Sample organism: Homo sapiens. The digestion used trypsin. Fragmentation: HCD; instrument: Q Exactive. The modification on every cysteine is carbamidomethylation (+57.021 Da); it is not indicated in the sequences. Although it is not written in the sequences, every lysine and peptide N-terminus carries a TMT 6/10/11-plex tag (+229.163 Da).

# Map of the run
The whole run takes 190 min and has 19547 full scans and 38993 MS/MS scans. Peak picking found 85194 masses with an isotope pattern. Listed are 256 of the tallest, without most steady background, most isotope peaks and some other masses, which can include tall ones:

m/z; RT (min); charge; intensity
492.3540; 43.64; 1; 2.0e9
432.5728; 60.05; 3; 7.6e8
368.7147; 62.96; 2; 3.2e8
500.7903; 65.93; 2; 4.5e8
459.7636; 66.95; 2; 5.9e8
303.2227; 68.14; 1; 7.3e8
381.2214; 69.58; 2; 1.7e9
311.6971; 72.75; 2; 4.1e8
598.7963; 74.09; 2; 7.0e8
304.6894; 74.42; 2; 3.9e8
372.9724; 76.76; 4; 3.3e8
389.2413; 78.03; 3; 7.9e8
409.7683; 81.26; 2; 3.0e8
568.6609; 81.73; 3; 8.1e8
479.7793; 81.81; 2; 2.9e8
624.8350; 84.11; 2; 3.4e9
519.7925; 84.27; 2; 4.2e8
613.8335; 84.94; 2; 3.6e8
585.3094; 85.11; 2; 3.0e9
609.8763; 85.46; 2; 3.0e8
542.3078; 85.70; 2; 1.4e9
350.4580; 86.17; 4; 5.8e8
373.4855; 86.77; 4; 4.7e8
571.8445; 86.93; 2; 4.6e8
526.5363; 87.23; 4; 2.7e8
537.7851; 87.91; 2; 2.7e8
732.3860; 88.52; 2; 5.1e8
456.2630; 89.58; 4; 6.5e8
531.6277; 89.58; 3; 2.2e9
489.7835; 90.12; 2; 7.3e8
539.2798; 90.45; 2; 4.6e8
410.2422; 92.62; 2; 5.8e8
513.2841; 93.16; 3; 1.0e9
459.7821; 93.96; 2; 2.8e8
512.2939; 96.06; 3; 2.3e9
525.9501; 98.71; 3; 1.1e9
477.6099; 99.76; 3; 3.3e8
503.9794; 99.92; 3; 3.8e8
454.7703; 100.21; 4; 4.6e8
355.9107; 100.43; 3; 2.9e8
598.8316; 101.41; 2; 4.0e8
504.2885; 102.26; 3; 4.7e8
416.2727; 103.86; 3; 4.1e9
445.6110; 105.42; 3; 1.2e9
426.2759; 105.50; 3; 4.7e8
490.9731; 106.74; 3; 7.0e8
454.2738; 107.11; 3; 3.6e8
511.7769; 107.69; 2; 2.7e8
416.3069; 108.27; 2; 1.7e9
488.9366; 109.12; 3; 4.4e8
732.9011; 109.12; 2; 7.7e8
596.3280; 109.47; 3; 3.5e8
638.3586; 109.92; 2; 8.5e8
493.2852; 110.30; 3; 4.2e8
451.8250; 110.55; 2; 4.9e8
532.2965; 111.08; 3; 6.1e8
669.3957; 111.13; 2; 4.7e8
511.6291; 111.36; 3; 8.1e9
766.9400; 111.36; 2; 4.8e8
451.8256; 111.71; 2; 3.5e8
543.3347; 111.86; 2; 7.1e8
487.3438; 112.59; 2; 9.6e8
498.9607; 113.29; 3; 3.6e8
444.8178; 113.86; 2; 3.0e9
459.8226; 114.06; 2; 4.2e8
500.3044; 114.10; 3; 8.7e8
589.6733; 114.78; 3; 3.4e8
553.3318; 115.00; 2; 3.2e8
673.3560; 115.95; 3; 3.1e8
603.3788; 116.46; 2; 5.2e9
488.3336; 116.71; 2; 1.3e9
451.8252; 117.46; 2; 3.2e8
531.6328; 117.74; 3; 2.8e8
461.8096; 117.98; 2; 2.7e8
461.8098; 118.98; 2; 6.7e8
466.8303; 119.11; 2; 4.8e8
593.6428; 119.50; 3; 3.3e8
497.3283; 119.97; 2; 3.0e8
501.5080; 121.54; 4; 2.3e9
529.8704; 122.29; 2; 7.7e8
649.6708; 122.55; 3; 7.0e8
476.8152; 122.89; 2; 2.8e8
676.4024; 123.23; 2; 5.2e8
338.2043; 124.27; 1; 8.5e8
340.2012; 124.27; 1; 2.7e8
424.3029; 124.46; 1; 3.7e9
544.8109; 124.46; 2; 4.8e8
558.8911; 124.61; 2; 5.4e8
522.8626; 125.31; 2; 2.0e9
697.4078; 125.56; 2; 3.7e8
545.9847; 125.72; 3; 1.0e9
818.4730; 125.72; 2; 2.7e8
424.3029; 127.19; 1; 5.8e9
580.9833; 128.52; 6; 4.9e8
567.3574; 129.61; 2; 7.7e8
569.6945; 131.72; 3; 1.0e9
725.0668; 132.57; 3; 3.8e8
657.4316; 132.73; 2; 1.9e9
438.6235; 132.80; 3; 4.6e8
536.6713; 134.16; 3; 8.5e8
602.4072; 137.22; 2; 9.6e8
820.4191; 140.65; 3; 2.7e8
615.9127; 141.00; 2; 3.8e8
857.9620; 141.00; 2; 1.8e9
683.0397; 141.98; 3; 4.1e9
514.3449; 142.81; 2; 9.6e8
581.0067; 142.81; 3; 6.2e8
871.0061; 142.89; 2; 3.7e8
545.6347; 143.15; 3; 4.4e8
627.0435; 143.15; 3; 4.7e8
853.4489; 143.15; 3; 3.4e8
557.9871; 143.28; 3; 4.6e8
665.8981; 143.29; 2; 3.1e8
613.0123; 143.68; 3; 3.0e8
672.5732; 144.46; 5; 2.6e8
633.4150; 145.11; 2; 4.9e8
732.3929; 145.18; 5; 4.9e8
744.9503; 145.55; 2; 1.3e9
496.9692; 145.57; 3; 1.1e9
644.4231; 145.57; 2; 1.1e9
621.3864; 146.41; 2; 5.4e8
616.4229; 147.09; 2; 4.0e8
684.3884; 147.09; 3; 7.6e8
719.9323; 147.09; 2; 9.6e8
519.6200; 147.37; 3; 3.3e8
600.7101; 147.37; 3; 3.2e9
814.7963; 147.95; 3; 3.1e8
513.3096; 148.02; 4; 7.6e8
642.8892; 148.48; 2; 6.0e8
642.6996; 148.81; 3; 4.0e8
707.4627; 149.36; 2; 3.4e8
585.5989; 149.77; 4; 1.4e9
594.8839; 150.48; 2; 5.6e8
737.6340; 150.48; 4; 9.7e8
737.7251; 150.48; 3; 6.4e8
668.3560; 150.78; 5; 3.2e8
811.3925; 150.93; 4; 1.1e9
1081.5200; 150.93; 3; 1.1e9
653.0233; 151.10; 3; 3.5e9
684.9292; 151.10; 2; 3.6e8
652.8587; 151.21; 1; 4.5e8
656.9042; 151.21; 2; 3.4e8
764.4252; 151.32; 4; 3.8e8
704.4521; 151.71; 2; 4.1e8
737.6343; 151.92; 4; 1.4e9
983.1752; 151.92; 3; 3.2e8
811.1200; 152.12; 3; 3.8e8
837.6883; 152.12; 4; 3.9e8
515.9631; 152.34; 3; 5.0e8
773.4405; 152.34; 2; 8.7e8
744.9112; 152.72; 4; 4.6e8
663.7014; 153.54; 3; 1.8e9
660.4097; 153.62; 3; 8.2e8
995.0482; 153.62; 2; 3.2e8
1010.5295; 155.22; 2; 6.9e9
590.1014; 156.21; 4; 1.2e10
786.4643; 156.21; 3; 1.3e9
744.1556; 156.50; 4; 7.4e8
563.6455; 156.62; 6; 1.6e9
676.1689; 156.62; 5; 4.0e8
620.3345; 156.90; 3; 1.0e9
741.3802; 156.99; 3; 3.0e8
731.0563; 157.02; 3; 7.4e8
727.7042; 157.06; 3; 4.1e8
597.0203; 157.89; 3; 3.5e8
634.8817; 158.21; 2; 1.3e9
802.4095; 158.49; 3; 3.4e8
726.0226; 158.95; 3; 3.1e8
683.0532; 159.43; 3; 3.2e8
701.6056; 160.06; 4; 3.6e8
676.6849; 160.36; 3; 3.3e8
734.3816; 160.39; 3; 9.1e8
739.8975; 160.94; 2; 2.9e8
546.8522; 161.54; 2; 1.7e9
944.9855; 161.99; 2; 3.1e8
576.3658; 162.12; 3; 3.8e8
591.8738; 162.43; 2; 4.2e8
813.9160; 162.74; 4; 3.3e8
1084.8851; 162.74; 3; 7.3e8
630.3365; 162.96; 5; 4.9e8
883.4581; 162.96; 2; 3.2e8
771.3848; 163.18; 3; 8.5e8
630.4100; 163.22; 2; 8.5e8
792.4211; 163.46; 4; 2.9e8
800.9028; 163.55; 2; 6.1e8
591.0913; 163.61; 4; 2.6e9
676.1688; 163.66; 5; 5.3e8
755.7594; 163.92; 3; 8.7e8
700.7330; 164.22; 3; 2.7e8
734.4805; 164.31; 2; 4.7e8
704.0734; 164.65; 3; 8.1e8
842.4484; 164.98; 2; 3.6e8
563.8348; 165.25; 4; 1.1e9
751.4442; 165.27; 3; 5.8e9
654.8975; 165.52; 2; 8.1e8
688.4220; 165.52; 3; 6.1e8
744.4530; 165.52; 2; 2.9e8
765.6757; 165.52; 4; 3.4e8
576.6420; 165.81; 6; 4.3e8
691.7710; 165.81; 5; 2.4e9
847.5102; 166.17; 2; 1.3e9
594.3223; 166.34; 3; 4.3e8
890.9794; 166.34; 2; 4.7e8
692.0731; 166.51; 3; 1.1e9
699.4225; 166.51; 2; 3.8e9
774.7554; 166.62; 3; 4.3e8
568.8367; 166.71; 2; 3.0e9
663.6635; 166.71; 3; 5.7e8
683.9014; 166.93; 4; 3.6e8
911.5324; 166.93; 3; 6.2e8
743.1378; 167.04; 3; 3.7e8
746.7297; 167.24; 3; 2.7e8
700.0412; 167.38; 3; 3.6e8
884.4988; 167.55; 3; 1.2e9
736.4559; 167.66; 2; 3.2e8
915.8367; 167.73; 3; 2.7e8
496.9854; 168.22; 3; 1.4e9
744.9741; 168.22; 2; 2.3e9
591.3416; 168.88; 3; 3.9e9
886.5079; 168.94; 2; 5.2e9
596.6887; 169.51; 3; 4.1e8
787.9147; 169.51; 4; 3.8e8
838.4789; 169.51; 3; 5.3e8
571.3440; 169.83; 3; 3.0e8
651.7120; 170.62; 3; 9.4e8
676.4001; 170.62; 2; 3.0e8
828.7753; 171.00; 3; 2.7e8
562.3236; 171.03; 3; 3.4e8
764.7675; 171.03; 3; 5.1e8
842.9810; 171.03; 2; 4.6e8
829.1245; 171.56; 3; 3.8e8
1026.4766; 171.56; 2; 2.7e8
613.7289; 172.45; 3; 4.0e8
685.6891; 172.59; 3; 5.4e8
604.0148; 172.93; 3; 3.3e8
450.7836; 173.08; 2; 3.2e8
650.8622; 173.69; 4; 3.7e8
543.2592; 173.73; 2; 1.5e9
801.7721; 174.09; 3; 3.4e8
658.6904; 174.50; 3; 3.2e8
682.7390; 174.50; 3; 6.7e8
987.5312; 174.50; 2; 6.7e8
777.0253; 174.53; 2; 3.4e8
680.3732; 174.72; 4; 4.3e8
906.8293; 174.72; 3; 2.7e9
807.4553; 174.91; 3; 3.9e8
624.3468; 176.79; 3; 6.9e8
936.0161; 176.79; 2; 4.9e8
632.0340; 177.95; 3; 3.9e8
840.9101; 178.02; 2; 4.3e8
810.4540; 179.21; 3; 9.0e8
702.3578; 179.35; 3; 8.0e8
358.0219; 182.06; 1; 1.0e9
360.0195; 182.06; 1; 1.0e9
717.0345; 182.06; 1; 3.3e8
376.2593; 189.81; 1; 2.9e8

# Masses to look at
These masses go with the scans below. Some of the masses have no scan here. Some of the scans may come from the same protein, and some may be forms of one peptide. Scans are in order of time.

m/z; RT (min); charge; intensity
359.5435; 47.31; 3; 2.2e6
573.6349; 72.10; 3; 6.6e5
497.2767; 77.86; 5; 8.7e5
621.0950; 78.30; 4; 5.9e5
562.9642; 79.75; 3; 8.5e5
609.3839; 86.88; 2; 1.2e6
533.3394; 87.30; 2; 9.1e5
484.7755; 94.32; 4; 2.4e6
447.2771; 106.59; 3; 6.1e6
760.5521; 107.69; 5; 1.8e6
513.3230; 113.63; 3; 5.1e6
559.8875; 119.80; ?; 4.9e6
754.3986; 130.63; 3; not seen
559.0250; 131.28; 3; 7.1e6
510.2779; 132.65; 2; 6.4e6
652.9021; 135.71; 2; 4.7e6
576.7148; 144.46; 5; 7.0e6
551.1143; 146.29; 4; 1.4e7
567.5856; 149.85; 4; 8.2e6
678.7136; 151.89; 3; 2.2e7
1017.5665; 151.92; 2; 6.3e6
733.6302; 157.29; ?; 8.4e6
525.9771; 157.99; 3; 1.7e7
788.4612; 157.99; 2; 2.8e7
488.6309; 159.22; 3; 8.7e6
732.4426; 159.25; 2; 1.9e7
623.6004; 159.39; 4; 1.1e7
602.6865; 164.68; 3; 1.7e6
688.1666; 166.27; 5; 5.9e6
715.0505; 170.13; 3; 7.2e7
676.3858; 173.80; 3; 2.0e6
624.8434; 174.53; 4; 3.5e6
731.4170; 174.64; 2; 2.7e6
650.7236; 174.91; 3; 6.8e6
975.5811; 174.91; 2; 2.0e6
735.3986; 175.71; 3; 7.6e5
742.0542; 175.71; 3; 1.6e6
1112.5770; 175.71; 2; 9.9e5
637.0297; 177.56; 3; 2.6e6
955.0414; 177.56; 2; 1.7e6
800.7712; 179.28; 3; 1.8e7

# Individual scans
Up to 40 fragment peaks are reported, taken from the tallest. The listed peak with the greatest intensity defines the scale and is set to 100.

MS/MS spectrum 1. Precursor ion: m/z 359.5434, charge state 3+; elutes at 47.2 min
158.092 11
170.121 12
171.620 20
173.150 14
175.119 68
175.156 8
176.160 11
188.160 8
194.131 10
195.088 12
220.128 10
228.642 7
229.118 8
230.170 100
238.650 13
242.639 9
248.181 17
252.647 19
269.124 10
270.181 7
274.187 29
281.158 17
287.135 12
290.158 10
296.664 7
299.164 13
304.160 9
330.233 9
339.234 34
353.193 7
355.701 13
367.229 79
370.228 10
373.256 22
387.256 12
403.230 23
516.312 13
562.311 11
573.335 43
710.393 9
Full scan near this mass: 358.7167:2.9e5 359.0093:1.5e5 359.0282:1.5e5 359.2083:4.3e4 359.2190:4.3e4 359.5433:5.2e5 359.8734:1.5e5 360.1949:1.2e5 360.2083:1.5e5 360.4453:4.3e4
Matched peaks: y1-NH3 (158.092), y1 (175.119), internal HG (195.088), internal VE (229.118), whole tag (230.170), b2^2 (252.647), internal GLV (270.181), b3^2 (281.158), y2-NH3 (287.135), y2 (304.160), a1 (339.234), y6^2 (355.701), b1 (367.229), y3 (403.230), y4 (516.312), y5 (573.335), y6 (710.393)
Putative peptide: HHGLVER 0.99
From: CREB-regulated transcription coactivator 2 (CRTC2, Q53ET0) (or a close relative)

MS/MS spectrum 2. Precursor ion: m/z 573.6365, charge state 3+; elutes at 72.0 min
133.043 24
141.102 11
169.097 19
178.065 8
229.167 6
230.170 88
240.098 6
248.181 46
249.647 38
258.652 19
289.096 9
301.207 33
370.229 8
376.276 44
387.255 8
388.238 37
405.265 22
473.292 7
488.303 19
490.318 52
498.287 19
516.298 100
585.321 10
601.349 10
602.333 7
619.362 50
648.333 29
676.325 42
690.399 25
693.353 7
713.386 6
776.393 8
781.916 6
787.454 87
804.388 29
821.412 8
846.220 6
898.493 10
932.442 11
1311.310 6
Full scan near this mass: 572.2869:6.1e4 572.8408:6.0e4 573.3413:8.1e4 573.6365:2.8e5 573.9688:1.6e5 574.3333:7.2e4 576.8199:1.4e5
Matched peaks: immonium C(cam) (133.043), internal PA-CO (141.102), internal PA (169.097), whole tag (230.170), internal QC (289.096), b1 (301.207), b2-H2O (370.229), y1 (376.276), b2 (388.238), y2-NH3 (473.292), a3 (488.303), y2 (490.318), b3-H2O (498.287), b3 (516.298), y3-H2O (601.349), y3-NH3 (602.333), y3 (619.362), a4 (648.333), b4 (676.325), y4 (690.399), a5 (776.393), y5 (787.454), b5 (804.388), b6 (932.442)
Putative peptide: ASQCQQPAENK 0.99
From: Adenylyl cyclase-associated protein 1 (CAP1, Q01518)

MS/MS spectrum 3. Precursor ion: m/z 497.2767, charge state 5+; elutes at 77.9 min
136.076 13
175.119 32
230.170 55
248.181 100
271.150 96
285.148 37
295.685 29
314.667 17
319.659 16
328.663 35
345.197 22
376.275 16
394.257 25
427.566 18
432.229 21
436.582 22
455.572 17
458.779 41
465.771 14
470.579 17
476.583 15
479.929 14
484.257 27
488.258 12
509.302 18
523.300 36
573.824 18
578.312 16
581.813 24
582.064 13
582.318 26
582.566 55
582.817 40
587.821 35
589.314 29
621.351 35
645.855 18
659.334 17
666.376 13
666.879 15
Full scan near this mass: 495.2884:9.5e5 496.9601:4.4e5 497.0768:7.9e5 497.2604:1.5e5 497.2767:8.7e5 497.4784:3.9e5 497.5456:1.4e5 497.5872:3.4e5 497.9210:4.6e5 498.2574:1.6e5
Matched peaks: y1 (175.119), whole tag (230.170), b3^2 (394.257), y11^3 (436.582), b4^2 (458.779), y8^2 (484.257), y4 (488.258), b5^2 (523.300), b6^2 (587.821), y10-NH3^2 (589.314), y11-NH3^2 (645.855)
Putative peptide: KAEEEELARPPREQGQR as its M+1 isotope 0.85
From: Latent-transforming growth factor beta-binding protein 2 (LTBP2, Q14767)

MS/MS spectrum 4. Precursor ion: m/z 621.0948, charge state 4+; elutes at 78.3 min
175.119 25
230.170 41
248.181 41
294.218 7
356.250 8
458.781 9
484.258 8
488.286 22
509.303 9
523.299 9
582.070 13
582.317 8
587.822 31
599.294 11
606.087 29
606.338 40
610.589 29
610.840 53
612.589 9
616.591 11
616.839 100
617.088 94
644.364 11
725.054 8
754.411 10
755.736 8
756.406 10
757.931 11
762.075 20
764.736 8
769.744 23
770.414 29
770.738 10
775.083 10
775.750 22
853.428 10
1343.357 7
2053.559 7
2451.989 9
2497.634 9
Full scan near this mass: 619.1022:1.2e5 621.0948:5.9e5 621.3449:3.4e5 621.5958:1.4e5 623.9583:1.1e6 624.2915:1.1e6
Matched peaks: y1 (175.119), whole tag (230.170), b1^2 (294.218), b4^2 (458.781), y8^2 (484.258), b5^2 (523.299), b6^2 (587.822), y5-H2O (599.294), prec-H2O^4 (616.591), prec-NH3^4 (616.839), prec-NH3^4 isotope (617.088), b7^2 (644.364), b9^2 (757.931), y7-NH3 (853.428)
Putative peptide: KAEEEELARPPREQGQR 0.90
From: Latent-transforming growth factor beta-binding protein 2 (LTBP2, Q14767)

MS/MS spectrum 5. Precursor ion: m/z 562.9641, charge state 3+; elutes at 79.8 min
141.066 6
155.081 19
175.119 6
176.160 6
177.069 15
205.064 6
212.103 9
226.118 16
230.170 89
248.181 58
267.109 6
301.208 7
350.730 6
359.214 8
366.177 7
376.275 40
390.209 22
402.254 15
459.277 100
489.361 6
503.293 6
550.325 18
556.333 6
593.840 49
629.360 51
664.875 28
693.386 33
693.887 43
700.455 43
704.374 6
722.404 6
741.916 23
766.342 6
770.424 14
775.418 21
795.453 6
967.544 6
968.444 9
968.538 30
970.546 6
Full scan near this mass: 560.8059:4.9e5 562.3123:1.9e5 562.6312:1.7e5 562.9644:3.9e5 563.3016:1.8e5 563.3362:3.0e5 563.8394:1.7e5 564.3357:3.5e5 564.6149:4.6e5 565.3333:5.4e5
Matched peaks: y1 (175.119), whole tag (230.170), b1 (301.208), y4 (390.209), b2 (402.254), b3 (459.277), y5 (503.293), b4 (556.333), y7 (704.374), b6-H2O (722.404)
Putative peptide: ATGPPSQNSNIGTGR as its M+1 isotope 0.99
From: G patch domain-containing protein 8 (GPATCH8, Q9UKJ3)

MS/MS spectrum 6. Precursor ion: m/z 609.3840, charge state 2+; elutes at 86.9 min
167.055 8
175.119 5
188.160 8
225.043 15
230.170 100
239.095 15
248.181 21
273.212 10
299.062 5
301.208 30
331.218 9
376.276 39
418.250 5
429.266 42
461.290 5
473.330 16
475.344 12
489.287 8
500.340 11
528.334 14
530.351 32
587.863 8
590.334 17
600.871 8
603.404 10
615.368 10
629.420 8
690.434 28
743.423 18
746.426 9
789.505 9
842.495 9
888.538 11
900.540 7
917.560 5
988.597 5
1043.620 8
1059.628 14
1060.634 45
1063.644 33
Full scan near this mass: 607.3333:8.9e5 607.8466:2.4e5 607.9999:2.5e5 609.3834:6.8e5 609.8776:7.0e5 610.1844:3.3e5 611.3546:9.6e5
Matched peaks: whole tag (230.170), a1 (273.212), b1 (301.208), y1 (376.276), b2 (429.266), y2 (475.344), a3 (500.340), b3 (528.334), prec-NH3^2 (600.871), y3 (603.404), b4 (615.368), y4 (690.434), b5 (743.423), y5 (789.505), b6 (842.495), y6-NH3 (900.540), y6 (917.560)
Putative peptide: AQVSQVK 0.99
From: F-BAR and double SH3 domains protein 1 (FCHSD1, Q86WN1)
Probable second peptide in the scan: TSATVGPK, 2+, precursor 609.88. Ions: b2 (418.250), y2 (473.330), b3 (489.287), y3 (530.351), b4 (590.334), y4 (629.420), b6 (746.426), y7 (888.538)

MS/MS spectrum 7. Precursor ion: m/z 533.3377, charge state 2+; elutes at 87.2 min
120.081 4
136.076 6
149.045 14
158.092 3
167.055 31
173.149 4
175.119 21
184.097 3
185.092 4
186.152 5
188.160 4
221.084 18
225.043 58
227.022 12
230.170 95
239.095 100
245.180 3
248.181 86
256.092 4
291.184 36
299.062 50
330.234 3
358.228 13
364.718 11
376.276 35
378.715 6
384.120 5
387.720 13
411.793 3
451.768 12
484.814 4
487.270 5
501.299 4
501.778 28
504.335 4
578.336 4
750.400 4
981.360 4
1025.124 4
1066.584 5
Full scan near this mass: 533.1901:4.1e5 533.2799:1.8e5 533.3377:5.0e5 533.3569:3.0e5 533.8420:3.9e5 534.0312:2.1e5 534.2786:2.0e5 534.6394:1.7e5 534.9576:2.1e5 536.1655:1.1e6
Matched peaks: nothing assigned
Putative peptide: unknown

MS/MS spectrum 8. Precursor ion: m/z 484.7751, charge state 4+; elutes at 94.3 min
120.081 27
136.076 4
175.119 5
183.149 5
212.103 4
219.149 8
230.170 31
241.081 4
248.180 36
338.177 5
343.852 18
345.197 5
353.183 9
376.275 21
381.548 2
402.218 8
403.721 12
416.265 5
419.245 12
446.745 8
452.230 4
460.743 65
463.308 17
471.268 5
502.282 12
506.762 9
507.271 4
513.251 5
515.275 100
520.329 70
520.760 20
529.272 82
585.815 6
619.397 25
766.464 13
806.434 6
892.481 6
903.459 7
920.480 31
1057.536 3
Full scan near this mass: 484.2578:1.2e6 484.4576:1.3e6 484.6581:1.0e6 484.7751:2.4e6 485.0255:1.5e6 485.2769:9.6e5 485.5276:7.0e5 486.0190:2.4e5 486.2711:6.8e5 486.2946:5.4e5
Matched peaks: immonium F (120.081), immonium Y (136.076), whole tag (230.170), b6^3 (353.183), y1 (376.275), b4^2 (403.721), b5-NH3^2 (452.230), b5^2 (460.743), y2 (463.308), y3 (520.329), b6-NH3^2 (520.760), b6^2 (529.272), b7^2 (585.815), y4 (619.397), y5 (766.464), b4 (806.434), a5 (892.481), b5-NH3 (903.459), b5 (920.480), b6 (1057.536)
Putative peptide: RQYENHIFVGSK 0.99
From: Large ribosomal subunit protein mL65 (MRPS30, Q9NP92)

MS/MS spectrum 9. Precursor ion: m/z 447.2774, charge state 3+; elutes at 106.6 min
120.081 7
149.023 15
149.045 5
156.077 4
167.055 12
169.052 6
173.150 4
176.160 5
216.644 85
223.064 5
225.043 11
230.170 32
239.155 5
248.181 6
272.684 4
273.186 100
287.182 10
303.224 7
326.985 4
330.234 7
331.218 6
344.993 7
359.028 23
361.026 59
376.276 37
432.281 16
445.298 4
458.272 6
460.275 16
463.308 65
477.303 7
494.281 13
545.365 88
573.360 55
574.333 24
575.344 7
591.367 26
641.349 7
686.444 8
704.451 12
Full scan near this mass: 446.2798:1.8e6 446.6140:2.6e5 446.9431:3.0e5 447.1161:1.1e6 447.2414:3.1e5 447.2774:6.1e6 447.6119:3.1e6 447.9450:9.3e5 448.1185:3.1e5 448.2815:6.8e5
Matched peaks: nothing assigned
Putative peptide: unknown

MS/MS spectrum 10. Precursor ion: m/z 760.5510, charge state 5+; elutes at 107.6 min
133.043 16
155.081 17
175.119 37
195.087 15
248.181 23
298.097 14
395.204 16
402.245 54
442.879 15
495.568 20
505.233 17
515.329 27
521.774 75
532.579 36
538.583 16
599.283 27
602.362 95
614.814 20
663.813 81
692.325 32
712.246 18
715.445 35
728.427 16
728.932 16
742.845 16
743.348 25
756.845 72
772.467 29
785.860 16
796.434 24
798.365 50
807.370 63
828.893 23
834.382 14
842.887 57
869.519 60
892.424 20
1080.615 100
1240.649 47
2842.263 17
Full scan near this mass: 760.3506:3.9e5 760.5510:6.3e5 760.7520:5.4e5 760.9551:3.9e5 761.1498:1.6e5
Matched peaks: immonium C(cam) (133.043), y1 (175.119), y4 (402.245), y5 (515.329), y6 (602.362), y7 (715.445), y8 (772.467), y9 (869.519), y11 (1080.615), y12 (1240.649)
Putative peptide: QCRPNGM(ox)WDGETAVCDNGAGHCPNPGISLGAVR 0.90
From: Complement C2 (C2, P06681)

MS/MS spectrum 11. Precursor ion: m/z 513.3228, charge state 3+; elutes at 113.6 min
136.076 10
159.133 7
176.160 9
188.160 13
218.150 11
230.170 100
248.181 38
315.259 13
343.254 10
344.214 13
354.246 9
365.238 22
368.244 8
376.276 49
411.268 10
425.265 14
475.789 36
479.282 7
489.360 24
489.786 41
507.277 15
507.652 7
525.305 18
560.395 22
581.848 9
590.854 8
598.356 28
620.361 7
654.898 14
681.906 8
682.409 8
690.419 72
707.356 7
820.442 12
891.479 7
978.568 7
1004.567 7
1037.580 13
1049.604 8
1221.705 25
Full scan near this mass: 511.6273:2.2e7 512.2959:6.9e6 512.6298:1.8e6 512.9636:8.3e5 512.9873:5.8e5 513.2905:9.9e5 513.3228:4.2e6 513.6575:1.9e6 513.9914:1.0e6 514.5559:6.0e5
Matched peaks: whole tag (230.170), y1 (376.276), b3^2 (425.265), y2 (489.360), b4^2 (489.786), prec-NH3^3 (507.652), b5^2 (525.305), y3 (560.395), b6^2 (581.848), b4 (978.568), b5 (1049.604)
Putative peptide: KFDEALK 0.95
From: ATP-dependent 6-phosphofructokinase, muscle type (PFKM, P08237)

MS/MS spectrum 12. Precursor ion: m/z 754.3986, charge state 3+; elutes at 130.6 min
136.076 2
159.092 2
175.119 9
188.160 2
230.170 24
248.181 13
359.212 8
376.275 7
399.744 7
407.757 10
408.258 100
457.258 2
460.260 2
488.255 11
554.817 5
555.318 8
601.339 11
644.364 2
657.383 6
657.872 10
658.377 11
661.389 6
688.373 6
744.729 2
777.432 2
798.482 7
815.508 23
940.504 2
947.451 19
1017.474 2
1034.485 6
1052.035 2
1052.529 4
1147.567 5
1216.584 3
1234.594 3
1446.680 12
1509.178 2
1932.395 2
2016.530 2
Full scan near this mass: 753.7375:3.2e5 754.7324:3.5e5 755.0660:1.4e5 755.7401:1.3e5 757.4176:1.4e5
Matched peaks: immonium W (159.092), y1 (175.119), whole tag (230.170), b1 (359.212), y4-NH3^2 (399.744), y4^2 (408.258), y5-NH3^2 (457.258), a2 (460.260), b2 (488.255), b3 (601.339), y9^2 (657.872), y9^2 isotope (658.377), b4 (688.373), y4-NH3 (798.482), y4 (815.508), b7 (947.451), b8 (1034.485), b9 (1147.567), b10-H2O (1216.584), b10 (1234.594), b12 (1446.680)
Putative peptide: EELSSGDSLSPDPWKR 0.99
From: Afadin (AFDN, P55196)

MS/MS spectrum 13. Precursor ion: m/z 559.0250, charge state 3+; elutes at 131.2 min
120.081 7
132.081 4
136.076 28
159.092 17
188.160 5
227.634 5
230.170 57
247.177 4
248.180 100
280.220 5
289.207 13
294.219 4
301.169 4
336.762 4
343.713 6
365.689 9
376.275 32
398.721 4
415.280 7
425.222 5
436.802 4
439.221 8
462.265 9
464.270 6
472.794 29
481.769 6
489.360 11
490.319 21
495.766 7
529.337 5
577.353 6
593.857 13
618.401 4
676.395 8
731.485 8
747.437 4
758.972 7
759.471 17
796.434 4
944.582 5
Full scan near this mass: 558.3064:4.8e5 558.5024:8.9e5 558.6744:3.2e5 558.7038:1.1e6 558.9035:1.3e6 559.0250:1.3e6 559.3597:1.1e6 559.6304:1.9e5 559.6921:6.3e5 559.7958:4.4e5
Matched peaks: whole tag (230.170), b1^2 (294.219), y1 (376.275), b3^2 (415.280), b4^2 (472.794), y2 (489.360), b5^2 (529.337), b6^2 (593.857), y3 (618.401), y4 (731.485), b4 (944.582)
Putative peptide: KLEDLELK 0.99
From: Serine/threonine-protein phosphatase 2A 56 kDa regulatory subunit epsilon isoform (PPP2R5E, Q16537)

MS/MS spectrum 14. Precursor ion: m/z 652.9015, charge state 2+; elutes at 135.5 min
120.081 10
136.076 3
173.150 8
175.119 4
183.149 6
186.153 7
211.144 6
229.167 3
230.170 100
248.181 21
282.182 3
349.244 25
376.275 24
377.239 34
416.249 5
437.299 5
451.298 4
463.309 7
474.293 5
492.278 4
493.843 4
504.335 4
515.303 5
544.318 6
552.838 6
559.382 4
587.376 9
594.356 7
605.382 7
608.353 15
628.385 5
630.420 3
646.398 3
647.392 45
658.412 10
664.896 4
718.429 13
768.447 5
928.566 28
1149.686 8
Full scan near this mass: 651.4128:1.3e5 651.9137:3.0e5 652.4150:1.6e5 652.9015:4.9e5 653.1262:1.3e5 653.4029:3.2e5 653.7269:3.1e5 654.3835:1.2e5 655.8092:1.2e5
Matched peaks: immonium F (120.081), internal PL-CO (183.149), internal PL (211.144), whole tag (230.170), internal PLA (282.182), a1 (349.244), y1 (376.275), b1 (377.239), y2 (463.309), b2 (474.293), a3 (559.382), b3 (587.376), a4 (630.420), y4 (647.392), b4 (658.412), y5 (718.429), y7 (928.566)
Putative peptide: FPLAPSSK 0.99
From: Immunoglobulin gamma-1 heavy chain (P0DOX5) (or a close relative)

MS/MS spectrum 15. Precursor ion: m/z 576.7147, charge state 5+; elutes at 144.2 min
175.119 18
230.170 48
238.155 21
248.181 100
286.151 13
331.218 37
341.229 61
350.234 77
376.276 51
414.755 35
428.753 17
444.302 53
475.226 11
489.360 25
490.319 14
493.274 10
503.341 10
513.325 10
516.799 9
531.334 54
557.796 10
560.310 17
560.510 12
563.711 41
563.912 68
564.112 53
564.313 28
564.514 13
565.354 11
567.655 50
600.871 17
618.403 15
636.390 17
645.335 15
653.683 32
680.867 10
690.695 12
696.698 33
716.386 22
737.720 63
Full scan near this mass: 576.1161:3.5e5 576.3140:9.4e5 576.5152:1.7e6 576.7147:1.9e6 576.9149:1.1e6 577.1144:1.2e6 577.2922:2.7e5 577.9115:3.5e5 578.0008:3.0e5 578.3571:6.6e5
Matched peaks: whole tag (230.170), b1 (331.218), internal IRA (341.229), y1 (376.276), b2 (444.302), y2 (489.360), a3 (503.341), b3-H2O (513.325), y6^2 (516.799), b3 (531.334), prec-CH4SO^5 (563.711), prec-CH4SO^5 isotope (563.912), prec-CH4SO^5 2nd isotope (564.112), prec-CH4SO^5 3rd isotope (564.313), y12^3 (567.655), y3 (618.403), y14^3 (653.683), y9^2 (680.867), y15^3 (696.698), y10^2 (716.386)
Putative peptide: TLSM(ox)IEEEIRAAQEREEELK as its M+1 isotope 0.90
From: PALM2-AKAP2 fusion protein (PALM2AKAP2, Q9Y2D5)

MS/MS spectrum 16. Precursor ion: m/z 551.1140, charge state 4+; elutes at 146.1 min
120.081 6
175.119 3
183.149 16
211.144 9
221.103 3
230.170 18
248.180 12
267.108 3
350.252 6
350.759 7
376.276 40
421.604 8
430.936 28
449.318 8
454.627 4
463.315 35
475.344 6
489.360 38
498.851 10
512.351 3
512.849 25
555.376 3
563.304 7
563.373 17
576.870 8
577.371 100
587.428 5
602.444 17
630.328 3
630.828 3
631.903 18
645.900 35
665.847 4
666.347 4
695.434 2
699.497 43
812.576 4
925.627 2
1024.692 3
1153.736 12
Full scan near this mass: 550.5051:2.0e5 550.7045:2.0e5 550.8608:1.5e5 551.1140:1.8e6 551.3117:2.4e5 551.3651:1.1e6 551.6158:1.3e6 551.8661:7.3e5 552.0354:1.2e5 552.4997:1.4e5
Matched peaks: internal LP-CO (183.149), internal LP (211.144), whole tag (230.170), internal EH (267.108), y4^2 (350.252), b2^2 (350.759), y1 (376.276), b7^3 (430.936), b4^2 (463.315), y2 (489.360), b5^2 (512.849), b6^2 (577.371), b1 (587.428), y3 (602.444), b7^2 (645.900), b8^2 (695.434), y4 (699.497), y5 (812.576), b4 (925.627), b5 (1024.692), b6 (1153.736)
Putative peptide: KLPQVEHVLPLLK 0.99
From: Exosome RNA helicase MTR4 (MTREX, P42285)

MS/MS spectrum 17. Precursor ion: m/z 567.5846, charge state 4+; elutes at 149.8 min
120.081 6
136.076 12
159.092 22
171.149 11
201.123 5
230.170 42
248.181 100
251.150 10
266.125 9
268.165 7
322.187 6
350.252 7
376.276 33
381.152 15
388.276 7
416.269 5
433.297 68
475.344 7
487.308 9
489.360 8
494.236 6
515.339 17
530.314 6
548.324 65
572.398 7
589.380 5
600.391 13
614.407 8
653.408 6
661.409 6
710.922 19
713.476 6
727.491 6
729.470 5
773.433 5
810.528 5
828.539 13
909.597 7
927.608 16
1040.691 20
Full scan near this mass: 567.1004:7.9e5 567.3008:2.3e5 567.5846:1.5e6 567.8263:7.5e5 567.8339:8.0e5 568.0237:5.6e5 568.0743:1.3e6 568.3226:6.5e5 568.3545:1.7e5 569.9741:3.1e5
Matched peaks: immonium W (159.092), internal TV (201.123), whole tag (230.170), internal LH (251.150), internal HQ (266.125), y1 (376.276), internal HQD (381.152), y2-NH3 (416.269), y2 (433.297), internal LHQD (494.236), b3 (515.339), y3-H2O (530.314), y3 (548.324), b9^2 (589.380), b4 (614.407), b10^2 (653.408), y4 (661.409), b11^2 (710.922), b5 (727.491), b6-H2O (810.528), b6 (828.539), b7-H2O (909.597), b7 (927.608), b8 (1040.691)
Putative peptide: VVSVLTVLHQDWLN(deam)GK 0.99
From: Immunoglobulin gamma-1 heavy chain (P0DOX5) (or a close relative)

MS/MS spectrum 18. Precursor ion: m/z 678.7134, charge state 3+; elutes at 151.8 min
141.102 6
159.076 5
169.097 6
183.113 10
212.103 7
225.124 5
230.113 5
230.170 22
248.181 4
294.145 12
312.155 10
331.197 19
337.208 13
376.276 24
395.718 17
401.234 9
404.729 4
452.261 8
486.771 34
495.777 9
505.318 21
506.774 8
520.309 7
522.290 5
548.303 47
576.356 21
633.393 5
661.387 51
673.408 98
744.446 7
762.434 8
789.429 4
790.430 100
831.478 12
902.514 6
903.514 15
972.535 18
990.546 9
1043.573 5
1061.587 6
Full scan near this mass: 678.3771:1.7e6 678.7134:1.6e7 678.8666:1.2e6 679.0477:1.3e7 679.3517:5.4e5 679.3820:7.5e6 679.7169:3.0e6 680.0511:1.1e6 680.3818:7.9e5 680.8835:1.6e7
Matched peaks: internal AP-CO (141.102), internal SA (159.076), internal AP (169.097), internal SAA-H2O (212.103), internal SAA (230.113), whole tag (230.170), y4^2 (337.208), y1 (376.276), b2 (401.234), y2 (505.318), a3 (520.309), b3 (548.303), y3 (576.356), a4 (633.393), b4 (661.387), y4 (673.408), y5 (744.446), a5 (762.434), b5 (790.430), y6 (831.478), y7 (902.514), b6 (903.514), b7-H2O (972.535), b7 (990.546), b8-H2O (1043.573), b8 (1061.587)
Putative peptide: GNFLELSAAASAPAEK 0.99
From: von Willebrand factor A domain-containing protein 1 (VWA1, Q6PCB0)

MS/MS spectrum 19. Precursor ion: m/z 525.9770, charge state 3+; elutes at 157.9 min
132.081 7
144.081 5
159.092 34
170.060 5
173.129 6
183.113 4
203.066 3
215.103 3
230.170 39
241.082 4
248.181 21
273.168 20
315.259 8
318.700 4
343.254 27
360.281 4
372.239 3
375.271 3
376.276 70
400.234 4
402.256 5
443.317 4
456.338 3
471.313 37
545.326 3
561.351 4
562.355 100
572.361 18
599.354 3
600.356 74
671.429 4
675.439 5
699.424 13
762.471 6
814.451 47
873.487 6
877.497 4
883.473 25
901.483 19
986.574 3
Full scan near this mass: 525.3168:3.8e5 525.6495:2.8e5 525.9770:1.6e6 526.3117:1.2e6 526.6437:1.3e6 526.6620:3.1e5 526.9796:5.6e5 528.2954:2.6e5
Matched peaks: immonium W (159.092), internal DS (203.066), internal VD (215.103), whole tag (230.170), y2-NH3^2 (273.168), a1 (315.259), b1 (343.254), y1 (376.276), a2 (443.317), b2 (471.313), y2-NH3 (545.326), y2 (562.355), a3 (572.361), b3 (600.356), a4 (671.429), y3 (675.439), b4 (699.424), y4 (762.471), b5 (814.451), a6 (873.487), y5 (877.497), b6-H2O (883.473), b6 (901.483)
Putative peptide: LQEVDSLWK 0.99
From: Nucleolar protein 58 (NOP58, Q9Y2X3)

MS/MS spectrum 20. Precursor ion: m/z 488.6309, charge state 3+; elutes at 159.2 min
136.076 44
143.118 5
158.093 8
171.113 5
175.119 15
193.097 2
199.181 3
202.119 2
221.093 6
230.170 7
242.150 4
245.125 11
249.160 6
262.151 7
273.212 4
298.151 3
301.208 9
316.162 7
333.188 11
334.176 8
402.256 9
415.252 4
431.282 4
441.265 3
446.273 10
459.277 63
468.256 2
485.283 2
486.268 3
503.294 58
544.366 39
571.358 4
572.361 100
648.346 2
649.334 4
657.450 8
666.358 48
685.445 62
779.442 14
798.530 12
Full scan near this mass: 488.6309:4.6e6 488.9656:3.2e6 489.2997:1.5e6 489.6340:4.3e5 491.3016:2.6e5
Matched peaks: immonium Y (136.076), internal GI-CO (143.118), y1-NH3 (158.093), internal GI (171.113), y1 (175.119), internal YG-CO (193.097), internal YG (221.093), whole tag (230.170), internal GLA (242.150), y2-NH3 (245.125), y2 (262.151), a1 (273.212), b1 (301.208), y3-NH3 (316.162), y3 (333.188), internal LYG (334.176), b2 (402.256), a3 (431.282), b3-H2O (441.265), y4 (446.273), b3 (459.277), y5-H2O (485.283), y5-NH3 (486.268), y5 (503.294), a4 (544.366), b4 (572.361), y6-H2O (648.346), y6-NH3 (649.334), a5 (657.450), y6 (666.358), b5 (685.445), y7 (779.442), b6 (798.530)
Putative peptide: ATGILLYGLASR 0.99
From: Glutamine--tRNA ligase (QARS1, P47897)

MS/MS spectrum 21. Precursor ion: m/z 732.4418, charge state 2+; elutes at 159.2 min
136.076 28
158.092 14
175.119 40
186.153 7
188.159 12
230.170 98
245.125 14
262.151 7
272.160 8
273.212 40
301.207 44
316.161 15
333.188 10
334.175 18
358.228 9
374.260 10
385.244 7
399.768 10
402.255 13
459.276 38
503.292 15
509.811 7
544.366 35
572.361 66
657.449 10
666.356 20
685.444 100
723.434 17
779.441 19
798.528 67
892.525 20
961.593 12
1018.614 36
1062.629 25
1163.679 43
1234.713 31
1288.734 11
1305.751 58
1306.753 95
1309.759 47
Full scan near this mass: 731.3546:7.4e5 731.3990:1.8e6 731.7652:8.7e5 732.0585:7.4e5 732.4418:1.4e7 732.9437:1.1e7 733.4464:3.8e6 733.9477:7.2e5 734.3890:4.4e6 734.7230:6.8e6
The same neutral mass as scan 20, at another charge and at about the same time. The peaks in common include that scan's b5, b6, y1, y2, y3, y5, y6 and y7.
Matched peaks: immonium Y (136.076), y1-NH3 (158.092), y1 (175.119), whole tag (230.170), y2-NH3 (245.125), y2 (262.151), internal TGI (272.160), a1 (273.212), b1 (301.207), y3-NH3 (316.161), y3 (333.188), internal LYG (334.175), a2 (374.260), internal TGIL (385.244), b2 (402.255), b3 (459.276), y5 (503.292), a4 (544.366), b4 (572.361), a5 (657.449), y6 (666.356), b5 (685.444), prec-H2O^2 (723.434), y7 (779.441), b6 (798.528), y8 (892.525), b7 (961.593), b8 (1018.614), y10 (1062.629), y11 (1163.679)
Putative peptide: ATGILLYGLASR 0.99
From: Glutamine--tRNA ligase (QARS1, P47897)

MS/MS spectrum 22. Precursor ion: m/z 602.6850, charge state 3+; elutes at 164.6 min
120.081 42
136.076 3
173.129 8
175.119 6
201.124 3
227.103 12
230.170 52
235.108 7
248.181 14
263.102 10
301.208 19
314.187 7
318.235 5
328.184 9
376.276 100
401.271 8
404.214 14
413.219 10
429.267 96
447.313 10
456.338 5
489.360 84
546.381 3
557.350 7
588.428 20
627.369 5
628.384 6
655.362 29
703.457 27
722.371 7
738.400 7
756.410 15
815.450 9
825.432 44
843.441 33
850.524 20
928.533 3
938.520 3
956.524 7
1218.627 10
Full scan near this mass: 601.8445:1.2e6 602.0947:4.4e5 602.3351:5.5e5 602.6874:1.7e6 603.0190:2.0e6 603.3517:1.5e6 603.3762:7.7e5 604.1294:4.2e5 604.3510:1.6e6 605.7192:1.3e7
Matched peaks: immonium F (120.081), internal SI-CO (173.129), internal SI (201.124), internal PE (227.103), whole tag (230.170), internal FD-CO (235.108), internal FD (263.102), b1 (301.208), internal DVL (328.184), y1 (376.276), a2 (401.271), b2 (429.267), y2 (489.360), y3 (588.428), a4 (627.369), b4 (655.362), y4 (703.457), b5-H2O (738.400), b5 (756.410), a6 (815.450), b6-H2O (825.432), b6 (843.441), y5 (850.524), a7 (928.533), b7-H2O (938.520), b7 (956.524), b9 (1218.627)
Putative peptide: AQPETSIFDVLK 0.99
From: Transforming acidic coiled-coil-containing protein 2 (TACC2, O95359)

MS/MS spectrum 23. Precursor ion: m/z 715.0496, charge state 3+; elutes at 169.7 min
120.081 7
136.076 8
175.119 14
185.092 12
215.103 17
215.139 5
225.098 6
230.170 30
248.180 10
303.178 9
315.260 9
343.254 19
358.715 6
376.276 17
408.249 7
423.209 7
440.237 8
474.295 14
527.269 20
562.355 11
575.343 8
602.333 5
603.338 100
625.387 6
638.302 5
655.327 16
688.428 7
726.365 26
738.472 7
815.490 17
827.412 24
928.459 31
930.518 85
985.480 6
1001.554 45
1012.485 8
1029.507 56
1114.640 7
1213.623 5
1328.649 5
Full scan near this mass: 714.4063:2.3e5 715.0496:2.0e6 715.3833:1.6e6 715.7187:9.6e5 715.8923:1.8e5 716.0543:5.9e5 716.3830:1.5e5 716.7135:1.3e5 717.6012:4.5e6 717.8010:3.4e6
Matched peaks: y1 (175.119), internal VD (215.103), internal IT (215.139), internal SH (225.098), whole tag (230.170), y2 (303.178), a1 (315.260), b1 (343.254), y3-NH3 (423.209), y3 (440.237), b2 (474.295), y4 (527.269), a3 (575.343), b3 (603.338), y5-NH3 (638.302), y5 (655.327), y6 (726.365), b5 (815.490), y7 (827.412), y8 (928.459), b6 (930.518), b7 (1001.554), y9-NH3 (1012.485), y9 (1029.507), b8 (1114.640), y11 (1213.623), y12 (1328.649)
Putative peptide: IMEIVDAITTTAQSHQR 0.70; IMEVIDAITTTAQSHQR 0.25
Different peptides fit this precursor.
From: ATP-dependent 6-phosphofructokinase, muscle type (PFKM, P08237), if the peptide is right

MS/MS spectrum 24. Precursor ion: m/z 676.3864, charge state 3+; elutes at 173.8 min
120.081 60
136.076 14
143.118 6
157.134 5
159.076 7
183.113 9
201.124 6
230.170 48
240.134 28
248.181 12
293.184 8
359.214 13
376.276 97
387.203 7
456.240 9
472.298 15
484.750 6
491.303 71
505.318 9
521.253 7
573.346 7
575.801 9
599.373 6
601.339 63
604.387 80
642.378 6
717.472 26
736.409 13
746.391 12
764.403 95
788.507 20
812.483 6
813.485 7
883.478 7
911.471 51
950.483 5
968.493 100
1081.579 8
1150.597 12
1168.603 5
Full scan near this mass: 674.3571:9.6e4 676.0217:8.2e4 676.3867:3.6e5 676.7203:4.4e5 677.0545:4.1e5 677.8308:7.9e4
Matched peaks: immonium F (120.081), immonium Y (136.076), internal SA (159.076), internal LS-H2O (183.113), internal LS (201.124), whole tag (230.170), b1 (359.214), y1 (376.276), b2 (472.298), y2 (491.303), a3 (573.346), b3 (601.339), y3 (604.387), y4 (717.472), a4 (736.409), b4-H2O (746.391), b4 (764.403), y5 (788.507), a5 (883.478), b5 (911.471), b6-H2O (950.483), b6 (968.493), b7 (1081.579), b8-H2O (1150.597), b8 (1168.603)
Putative peptide: ELEYFGLSAAILDK 0.99
From: General transcription factor 3C polypeptide 3 (GTF3C3, Q9Y5Q9)

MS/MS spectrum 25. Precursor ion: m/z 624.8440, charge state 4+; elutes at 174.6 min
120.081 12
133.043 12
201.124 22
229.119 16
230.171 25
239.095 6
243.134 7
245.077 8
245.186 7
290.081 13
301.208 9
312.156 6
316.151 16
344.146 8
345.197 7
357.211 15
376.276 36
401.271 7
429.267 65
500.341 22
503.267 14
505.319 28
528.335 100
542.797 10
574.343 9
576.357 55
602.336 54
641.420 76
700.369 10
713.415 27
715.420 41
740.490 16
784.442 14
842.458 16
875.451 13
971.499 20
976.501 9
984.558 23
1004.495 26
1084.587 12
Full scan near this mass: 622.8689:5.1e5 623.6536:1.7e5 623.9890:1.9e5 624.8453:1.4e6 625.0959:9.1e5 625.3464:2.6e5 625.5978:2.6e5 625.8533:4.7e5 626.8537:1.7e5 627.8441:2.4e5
Matched peaks: internal IS (201.124), internal VE (229.119), whole tag (230.171), internal LE (243.134), internal ED (245.077), b1 (301.208), internal DIS (316.151), internal VED (344.146), y4^2 (357.211), y1 (376.276), a2 (401.271), b2 (429.267), a3 (500.341), y2 (505.319), b3 (528.335), y7^2 (542.797), y3 (576.357), b4 (641.420), y10^2 (700.369), y4 (713.415), b5 (740.490), y5 (842.458), y6 (971.499), y15-NH3^2 (976.501), b7 (984.558), y7 (1084.587)
Putative peptide: AQVLVEDISDILEEHAEK 0.99
From: Rho guanine nucleotide exchange factor 16 (ARHGEF16, Q5VV41)

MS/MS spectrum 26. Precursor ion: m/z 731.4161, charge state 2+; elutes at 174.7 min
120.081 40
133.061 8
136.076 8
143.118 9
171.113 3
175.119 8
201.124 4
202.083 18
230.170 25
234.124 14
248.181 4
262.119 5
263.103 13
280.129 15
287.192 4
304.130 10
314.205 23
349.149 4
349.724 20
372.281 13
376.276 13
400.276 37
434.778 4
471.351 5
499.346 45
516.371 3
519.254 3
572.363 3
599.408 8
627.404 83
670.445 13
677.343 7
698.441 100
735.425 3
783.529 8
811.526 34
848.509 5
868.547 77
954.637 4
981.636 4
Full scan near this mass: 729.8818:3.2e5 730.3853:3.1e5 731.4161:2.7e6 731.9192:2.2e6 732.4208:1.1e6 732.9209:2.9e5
Matched peaks: immonium F (120.081), y1 (133.061), internal LG-CO (143.118), internal LG (171.113), internal LS (201.124), internal SN (202.083), whole tag (230.170), y2-H2O (262.119), y2-NH3 (263.103), y2 (280.129), b1 (287.192), internal SNF (349.149), a2 (372.281), b2 (400.276), a3 (471.351), b3 (499.346), a4 (599.408), b4 (627.404), a5 (670.445), b5 (698.441), a6 (783.529), b6 (811.526), b7 (868.547), b8 (981.636)
Putative peptide: GLVQALGLSNFN 0.99
From: Aldo-keto reductase family 1 member A1 (AKR1A1, P14550)

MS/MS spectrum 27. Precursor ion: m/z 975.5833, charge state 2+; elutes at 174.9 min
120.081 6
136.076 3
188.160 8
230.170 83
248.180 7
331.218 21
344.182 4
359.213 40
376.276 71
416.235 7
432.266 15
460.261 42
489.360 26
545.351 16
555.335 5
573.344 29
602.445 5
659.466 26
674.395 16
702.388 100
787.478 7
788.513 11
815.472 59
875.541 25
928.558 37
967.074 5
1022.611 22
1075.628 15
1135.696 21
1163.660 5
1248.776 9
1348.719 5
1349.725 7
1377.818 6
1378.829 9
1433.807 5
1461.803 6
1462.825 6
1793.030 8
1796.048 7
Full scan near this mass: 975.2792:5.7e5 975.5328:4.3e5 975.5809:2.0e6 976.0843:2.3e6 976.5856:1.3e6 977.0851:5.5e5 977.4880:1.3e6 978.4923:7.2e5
Matched peaks: immonium F (120.081), whole tag (230.170), a1 (331.218), internal TIE (344.182), b1 (359.213), y1 (376.276), a2 (432.266), b2 (460.261), y2 (489.360), a3 (545.351), b3-H2O (555.335), b3 (573.344), y3 (602.445), y4 (659.466), a4 (674.395), b4 (702.388), y12-H2O^2 (787.478), y5 (788.513), b5 (815.472), y6 (875.541), b6 (928.558), prec-NH3^2 (967.074), y7 (1022.611), b7 (1075.628), y8 (1135.696), y9 (1248.776), b10 (1348.719), b10 isotope (1349.725), y10 (1377.818), y10 isotope (1378.829), a11 (1433.807), b11 (1461.803)
Putative peptide: ETIEILFSEGLIK 0.99
From: Exosome RNA helicase MTR4 (MTREX, P42285)

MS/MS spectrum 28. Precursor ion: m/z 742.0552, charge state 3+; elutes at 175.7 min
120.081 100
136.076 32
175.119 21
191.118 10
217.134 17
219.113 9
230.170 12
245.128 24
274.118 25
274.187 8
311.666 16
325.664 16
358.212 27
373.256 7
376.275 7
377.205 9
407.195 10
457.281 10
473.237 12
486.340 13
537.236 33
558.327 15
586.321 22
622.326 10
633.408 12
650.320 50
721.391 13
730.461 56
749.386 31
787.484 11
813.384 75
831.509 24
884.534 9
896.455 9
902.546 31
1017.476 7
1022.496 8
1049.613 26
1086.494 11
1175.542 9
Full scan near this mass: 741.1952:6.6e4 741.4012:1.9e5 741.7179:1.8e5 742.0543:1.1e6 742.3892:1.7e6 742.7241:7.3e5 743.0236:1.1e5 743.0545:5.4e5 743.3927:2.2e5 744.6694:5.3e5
Matched peaks: immonium F (120.081), immonium Y (136.076), y1 (175.119), internal AF-CO (191.118), internal PF-CO (217.134), internal AF (219.113), whole tag (230.170), internal PF (245.128), y2 (274.187), internal PFL (358.212), y3 (373.256), b1 (377.205), internal PFLV (457.281), b2-CH4SO (473.237), y4 (486.340), b2 (537.236), b3-CH4SO (586.321), a3 (622.326), y5 (633.408), b3 (650.320), y6 (730.461), b4-CH4SO (749.386), b4 (813.384), y7 (831.509), y8-H2O (884.534), b5-CH4SO (896.455), y8 (902.546), b6 (1017.476), y9 (1049.613), b7-H2O (1086.494), b8 (1175.542)
Putative peptide: M(ox)CLYFGSAFATPFLVVR 0.99
From: Cytochrome c oxidase subunit 7C, mitochondrial (COX7C, P15954)

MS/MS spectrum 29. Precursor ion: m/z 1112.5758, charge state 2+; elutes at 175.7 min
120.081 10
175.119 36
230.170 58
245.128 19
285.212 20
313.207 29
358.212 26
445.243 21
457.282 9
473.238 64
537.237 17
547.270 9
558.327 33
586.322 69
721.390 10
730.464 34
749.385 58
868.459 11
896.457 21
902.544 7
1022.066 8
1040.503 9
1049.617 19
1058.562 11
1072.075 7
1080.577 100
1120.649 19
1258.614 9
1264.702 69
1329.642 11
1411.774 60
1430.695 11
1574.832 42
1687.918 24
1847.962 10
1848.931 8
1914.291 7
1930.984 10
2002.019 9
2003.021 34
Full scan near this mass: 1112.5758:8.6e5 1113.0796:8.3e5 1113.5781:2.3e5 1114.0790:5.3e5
Same neutral mass as scan 28, at another charge and at about the same time. The peaks in common include scan 28's b2, y1, y6, y8 and y9.
Matched peaks: immonium F (120.081), y1 (175.119), whole tag (230.170), internal PFL (358.212), internal PFLV (457.282), b2-CH4SO (473.238), b2 (537.237), b3-CH4SO (586.322), y6 (730.464), b4-CH4SO (749.385), b5-CH4SO (896.457), y8 (902.544), b7-CH4SO (1040.503), y9 (1049.617), prec-CH4SO^2 (1080.577), y10 (1120.649), b9-CH4SO (1258.614), y12 (1264.702), b10-CH4SO (1329.642), y13 (1411.774), b11-CH4SO (1430.695), y14 (1574.832), y15 (1687.918), y16 (1847.962)
Putative peptide: M(ox)CLYFGSAFATPFLVVR 0.99
From: Cytochrome c oxidase subunit 7C, mitochondrial (COX7C, P15954)

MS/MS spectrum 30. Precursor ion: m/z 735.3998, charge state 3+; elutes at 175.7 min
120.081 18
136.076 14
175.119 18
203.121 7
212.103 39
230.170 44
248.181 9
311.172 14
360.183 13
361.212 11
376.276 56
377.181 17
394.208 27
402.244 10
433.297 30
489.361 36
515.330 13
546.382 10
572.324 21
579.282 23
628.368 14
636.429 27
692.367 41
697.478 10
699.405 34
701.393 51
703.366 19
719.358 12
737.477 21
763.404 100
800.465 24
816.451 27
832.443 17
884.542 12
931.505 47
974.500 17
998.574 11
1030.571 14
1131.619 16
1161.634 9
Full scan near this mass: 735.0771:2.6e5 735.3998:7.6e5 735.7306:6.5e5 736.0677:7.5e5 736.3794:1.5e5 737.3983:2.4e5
Matched peaks: y1 (175.119), internal PN (212.103), whole tag (230.170), internal PNV (311.172), b1 (361.212), y4 (402.244), y5 (515.330), b3 (579.282), b4-CH4SO (628.368), b4 (692.367), b5-CH4SO (699.405), y7 (701.393), b5 (763.404), y8 (800.465), y9 (931.505), b7 (974.500), y10 (1030.571), y11 (1131.619)
Putative peptide: MM(ox)AIAPNVTVMVGELVGAR 0.90; M(ox)MAIAPNVTVMVGELVGAR 0.05
Too few site-determining ions to place the modification firmly.
From: Nucleolar protein 58 (NOP58, Q9Y2X3)

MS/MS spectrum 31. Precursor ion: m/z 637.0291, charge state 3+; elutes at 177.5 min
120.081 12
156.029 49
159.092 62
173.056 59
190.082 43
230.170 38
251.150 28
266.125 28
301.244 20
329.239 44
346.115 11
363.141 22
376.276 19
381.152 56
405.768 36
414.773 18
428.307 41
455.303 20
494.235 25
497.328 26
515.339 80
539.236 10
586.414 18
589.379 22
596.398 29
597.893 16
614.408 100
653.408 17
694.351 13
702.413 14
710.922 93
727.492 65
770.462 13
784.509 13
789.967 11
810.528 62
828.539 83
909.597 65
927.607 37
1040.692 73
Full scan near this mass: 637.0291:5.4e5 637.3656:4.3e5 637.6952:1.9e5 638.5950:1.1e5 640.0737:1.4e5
Against scan 17, this peptide measures about 358.24 Da lighter. Shared peaks include scan 17's b4, b5, b6, b7, b8, b9^2, b10^2 and b11^2. Moved by the same mass: scan 17's y3 to 190.082 (y2 here).
Matched peaks: immonium W (159.092), y2-NH3 (173.056), y2 (190.082), whole tag (230.170), internal LH (251.150), internal HQ (266.125), a1 (301.244), b1 (329.239), internal HQD (381.152), b2 (428.307), internal LHQD (494.235), b3-H2O (497.328), b3 (515.339), a4 (586.414), b9^2 (589.379), b4-H2O (596.398), b4 (614.408), b10^2 (653.408), b11-NH3^2 (702.413), b11^2 (710.922), b5 (727.492), b6-H2O (810.528), b6 (828.539), b7-H2O (909.597), b7 (927.607), b8 (1040.692)
Putative peptide: VVSVLTVLHQDWLNG 0.99
From: Immunoglobulin gamma-1 heavy chain (P0DOX5) (or a close relative)

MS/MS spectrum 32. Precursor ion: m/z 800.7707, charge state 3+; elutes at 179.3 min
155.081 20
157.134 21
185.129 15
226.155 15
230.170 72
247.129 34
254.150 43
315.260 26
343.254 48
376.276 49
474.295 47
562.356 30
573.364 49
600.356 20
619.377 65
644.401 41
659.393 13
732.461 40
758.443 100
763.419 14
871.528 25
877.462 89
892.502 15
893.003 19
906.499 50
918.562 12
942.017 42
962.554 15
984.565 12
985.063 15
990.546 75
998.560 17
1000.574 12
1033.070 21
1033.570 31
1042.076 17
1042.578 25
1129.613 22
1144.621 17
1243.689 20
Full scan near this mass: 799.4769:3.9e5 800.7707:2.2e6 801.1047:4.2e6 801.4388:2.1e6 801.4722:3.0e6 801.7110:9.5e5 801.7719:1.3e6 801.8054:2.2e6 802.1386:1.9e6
Matched peaks: internal AL-CO (157.134), internal AL (185.129), whole tag (230.170), y2 (247.129), a1 (315.260), b1 (343.254), b2 (474.295), b3 (573.364), b4 (644.401), b5 (758.443), b6 (871.528), b14^2 (906.499), b15^2 (942.017), b16^2 (998.560), b7 (1000.574), b17-H2O^2 (1033.070), b17-NH3^2 (1033.570), b17^2 (1042.076), b17^2 isotope (1042.578), b8 (1129.613)
Putative peptide: IMVANIEEVLQRGEALSALD 0.99
From: Vesicle-trafficking protein SEC22b (SEC22B, O75396)

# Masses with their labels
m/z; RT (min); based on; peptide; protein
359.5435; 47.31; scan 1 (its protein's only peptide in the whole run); HHGLVER; CRTC2 (or a close relative) (rests on one peptide)
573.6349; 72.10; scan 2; ASQCQQPAENK; CAP1
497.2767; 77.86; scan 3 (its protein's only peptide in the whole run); KAEEEELARPPREQGQR as its M+1 isotope; LTBP2 (rests on one peptide)
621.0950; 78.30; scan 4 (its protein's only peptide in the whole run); KAEEEELARPPREQGQR; LTBP2 (rests on one peptide)
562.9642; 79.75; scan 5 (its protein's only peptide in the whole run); ATGPPSQNSNIGTGR as its M+1 isotope; GPATCH8 (rests on one peptide)
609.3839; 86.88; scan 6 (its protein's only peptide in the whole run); AQVSQVK; FCHSD1 (rests on one peptide)
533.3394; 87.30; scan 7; unlabelled; -
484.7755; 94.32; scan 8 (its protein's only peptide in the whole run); RQYENHIFVGSK; MRPS30 (rests on one peptide)
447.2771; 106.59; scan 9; unlabelled; -
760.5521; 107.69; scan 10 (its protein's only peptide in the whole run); QCRPNGM(ox)WDGETAVCDNGAGHCPNPGISLGAVR; C2 (rests on one peptide)
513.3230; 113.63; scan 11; KFDEALK; PFKM
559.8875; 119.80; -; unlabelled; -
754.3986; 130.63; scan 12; EELSSGDSLSPDPWKR; AFDN
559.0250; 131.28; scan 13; KLEDLELK; PPP2R5E
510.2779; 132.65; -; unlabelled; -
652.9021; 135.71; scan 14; FPLAPSSK; Immunoglobulin gamma-1 heavy chain (P0DOX5) (or a close relative)
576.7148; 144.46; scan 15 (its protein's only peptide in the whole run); TLSM(ox)IEEEIRAAQEREEELK as its M+1 isotope; PALM2AKAP2 (rests on one peptide)
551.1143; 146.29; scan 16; KLPQVEHVLPLLK; MTREX
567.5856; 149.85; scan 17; VVSVLTVLHQDWLN(deam)GK; Immunoglobulin gamma-1 heavy chain (P0DOX5) (or a close relative)
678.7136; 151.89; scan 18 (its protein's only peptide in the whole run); GNFLELSAAASAPAEK; VWA1 (rests on one peptide)
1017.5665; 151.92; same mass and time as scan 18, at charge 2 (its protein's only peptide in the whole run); GNFLELSAAASAPAEK; VWA1 (rests on one peptide)
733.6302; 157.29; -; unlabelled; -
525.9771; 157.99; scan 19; LQEVDSLWK; NOP58
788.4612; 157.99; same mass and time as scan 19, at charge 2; LQEVDSLWK; NOP58
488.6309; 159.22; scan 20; ATGILLYGLASR; QARS1
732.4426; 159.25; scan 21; ATGILLYGLASR; QARS1
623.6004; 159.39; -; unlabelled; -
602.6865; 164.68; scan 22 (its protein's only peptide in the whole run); AQPETSIFDVLK; TACC2 (rests on one peptide)
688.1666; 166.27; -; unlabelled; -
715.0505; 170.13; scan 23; IMEIVDAITTTAQSHQR (uncertain); PFKM, if the peptide is right
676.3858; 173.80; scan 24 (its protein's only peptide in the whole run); ELEYFGLSAAILDK; GTF3C3 (rests on one peptide)
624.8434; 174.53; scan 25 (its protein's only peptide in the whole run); AQVLVEDISDILEEHAEK; ARHGEF16 (rests on one peptide)
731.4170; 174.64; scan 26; GLVQALGLSNFN; AKR1A1
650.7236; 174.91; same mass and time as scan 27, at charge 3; ETIEILFSEGLIK; MTREX
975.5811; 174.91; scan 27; ETIEILFSEGLIK; MTREX
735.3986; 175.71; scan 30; MM(ox)AIAPNVTVMVGELVGAR (site uncertain); NOP58
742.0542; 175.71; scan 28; M(ox)CLYFGSAFATPFLVVR; COX7C
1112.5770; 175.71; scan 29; M(ox)CLYFGSAFATPFLVVR; COX7C
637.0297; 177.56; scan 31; VVSVLTVLHQDWLNG; Immunoglobulin gamma-1 heavy chain (P0DOX5) (or a close relative)
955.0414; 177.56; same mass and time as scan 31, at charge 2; VVSVLTVLHQDWLNG; Immunoglobulin gamma-1 heavy chain (P0DOX5) (or a close relative)
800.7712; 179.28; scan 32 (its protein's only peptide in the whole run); IMVANIEEVLQRGEALSALD; SEC22B (rests on one peptide)

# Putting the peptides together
- Scans 14, 17 and 31: 3 peptides of Immunoglobulin gamma-1 heavy chain (P0DOX5). These scans cover residues 128-135 and 304-319 of its 449 residues. Each could also come from a close relative.
- Scans 16 and 27: 2 peptides of Exosome RNA helicase MTR4 (MTREX, P42285). These scans cover residues 437-449 and 465-477 of its 1042 residues.
- Scans 19 and 30: 2 peptides of Nucleolar protein 58 (NOP58, Q9Y2X3). These scans cover residues 22-30 and 279-297 of its 529 residues.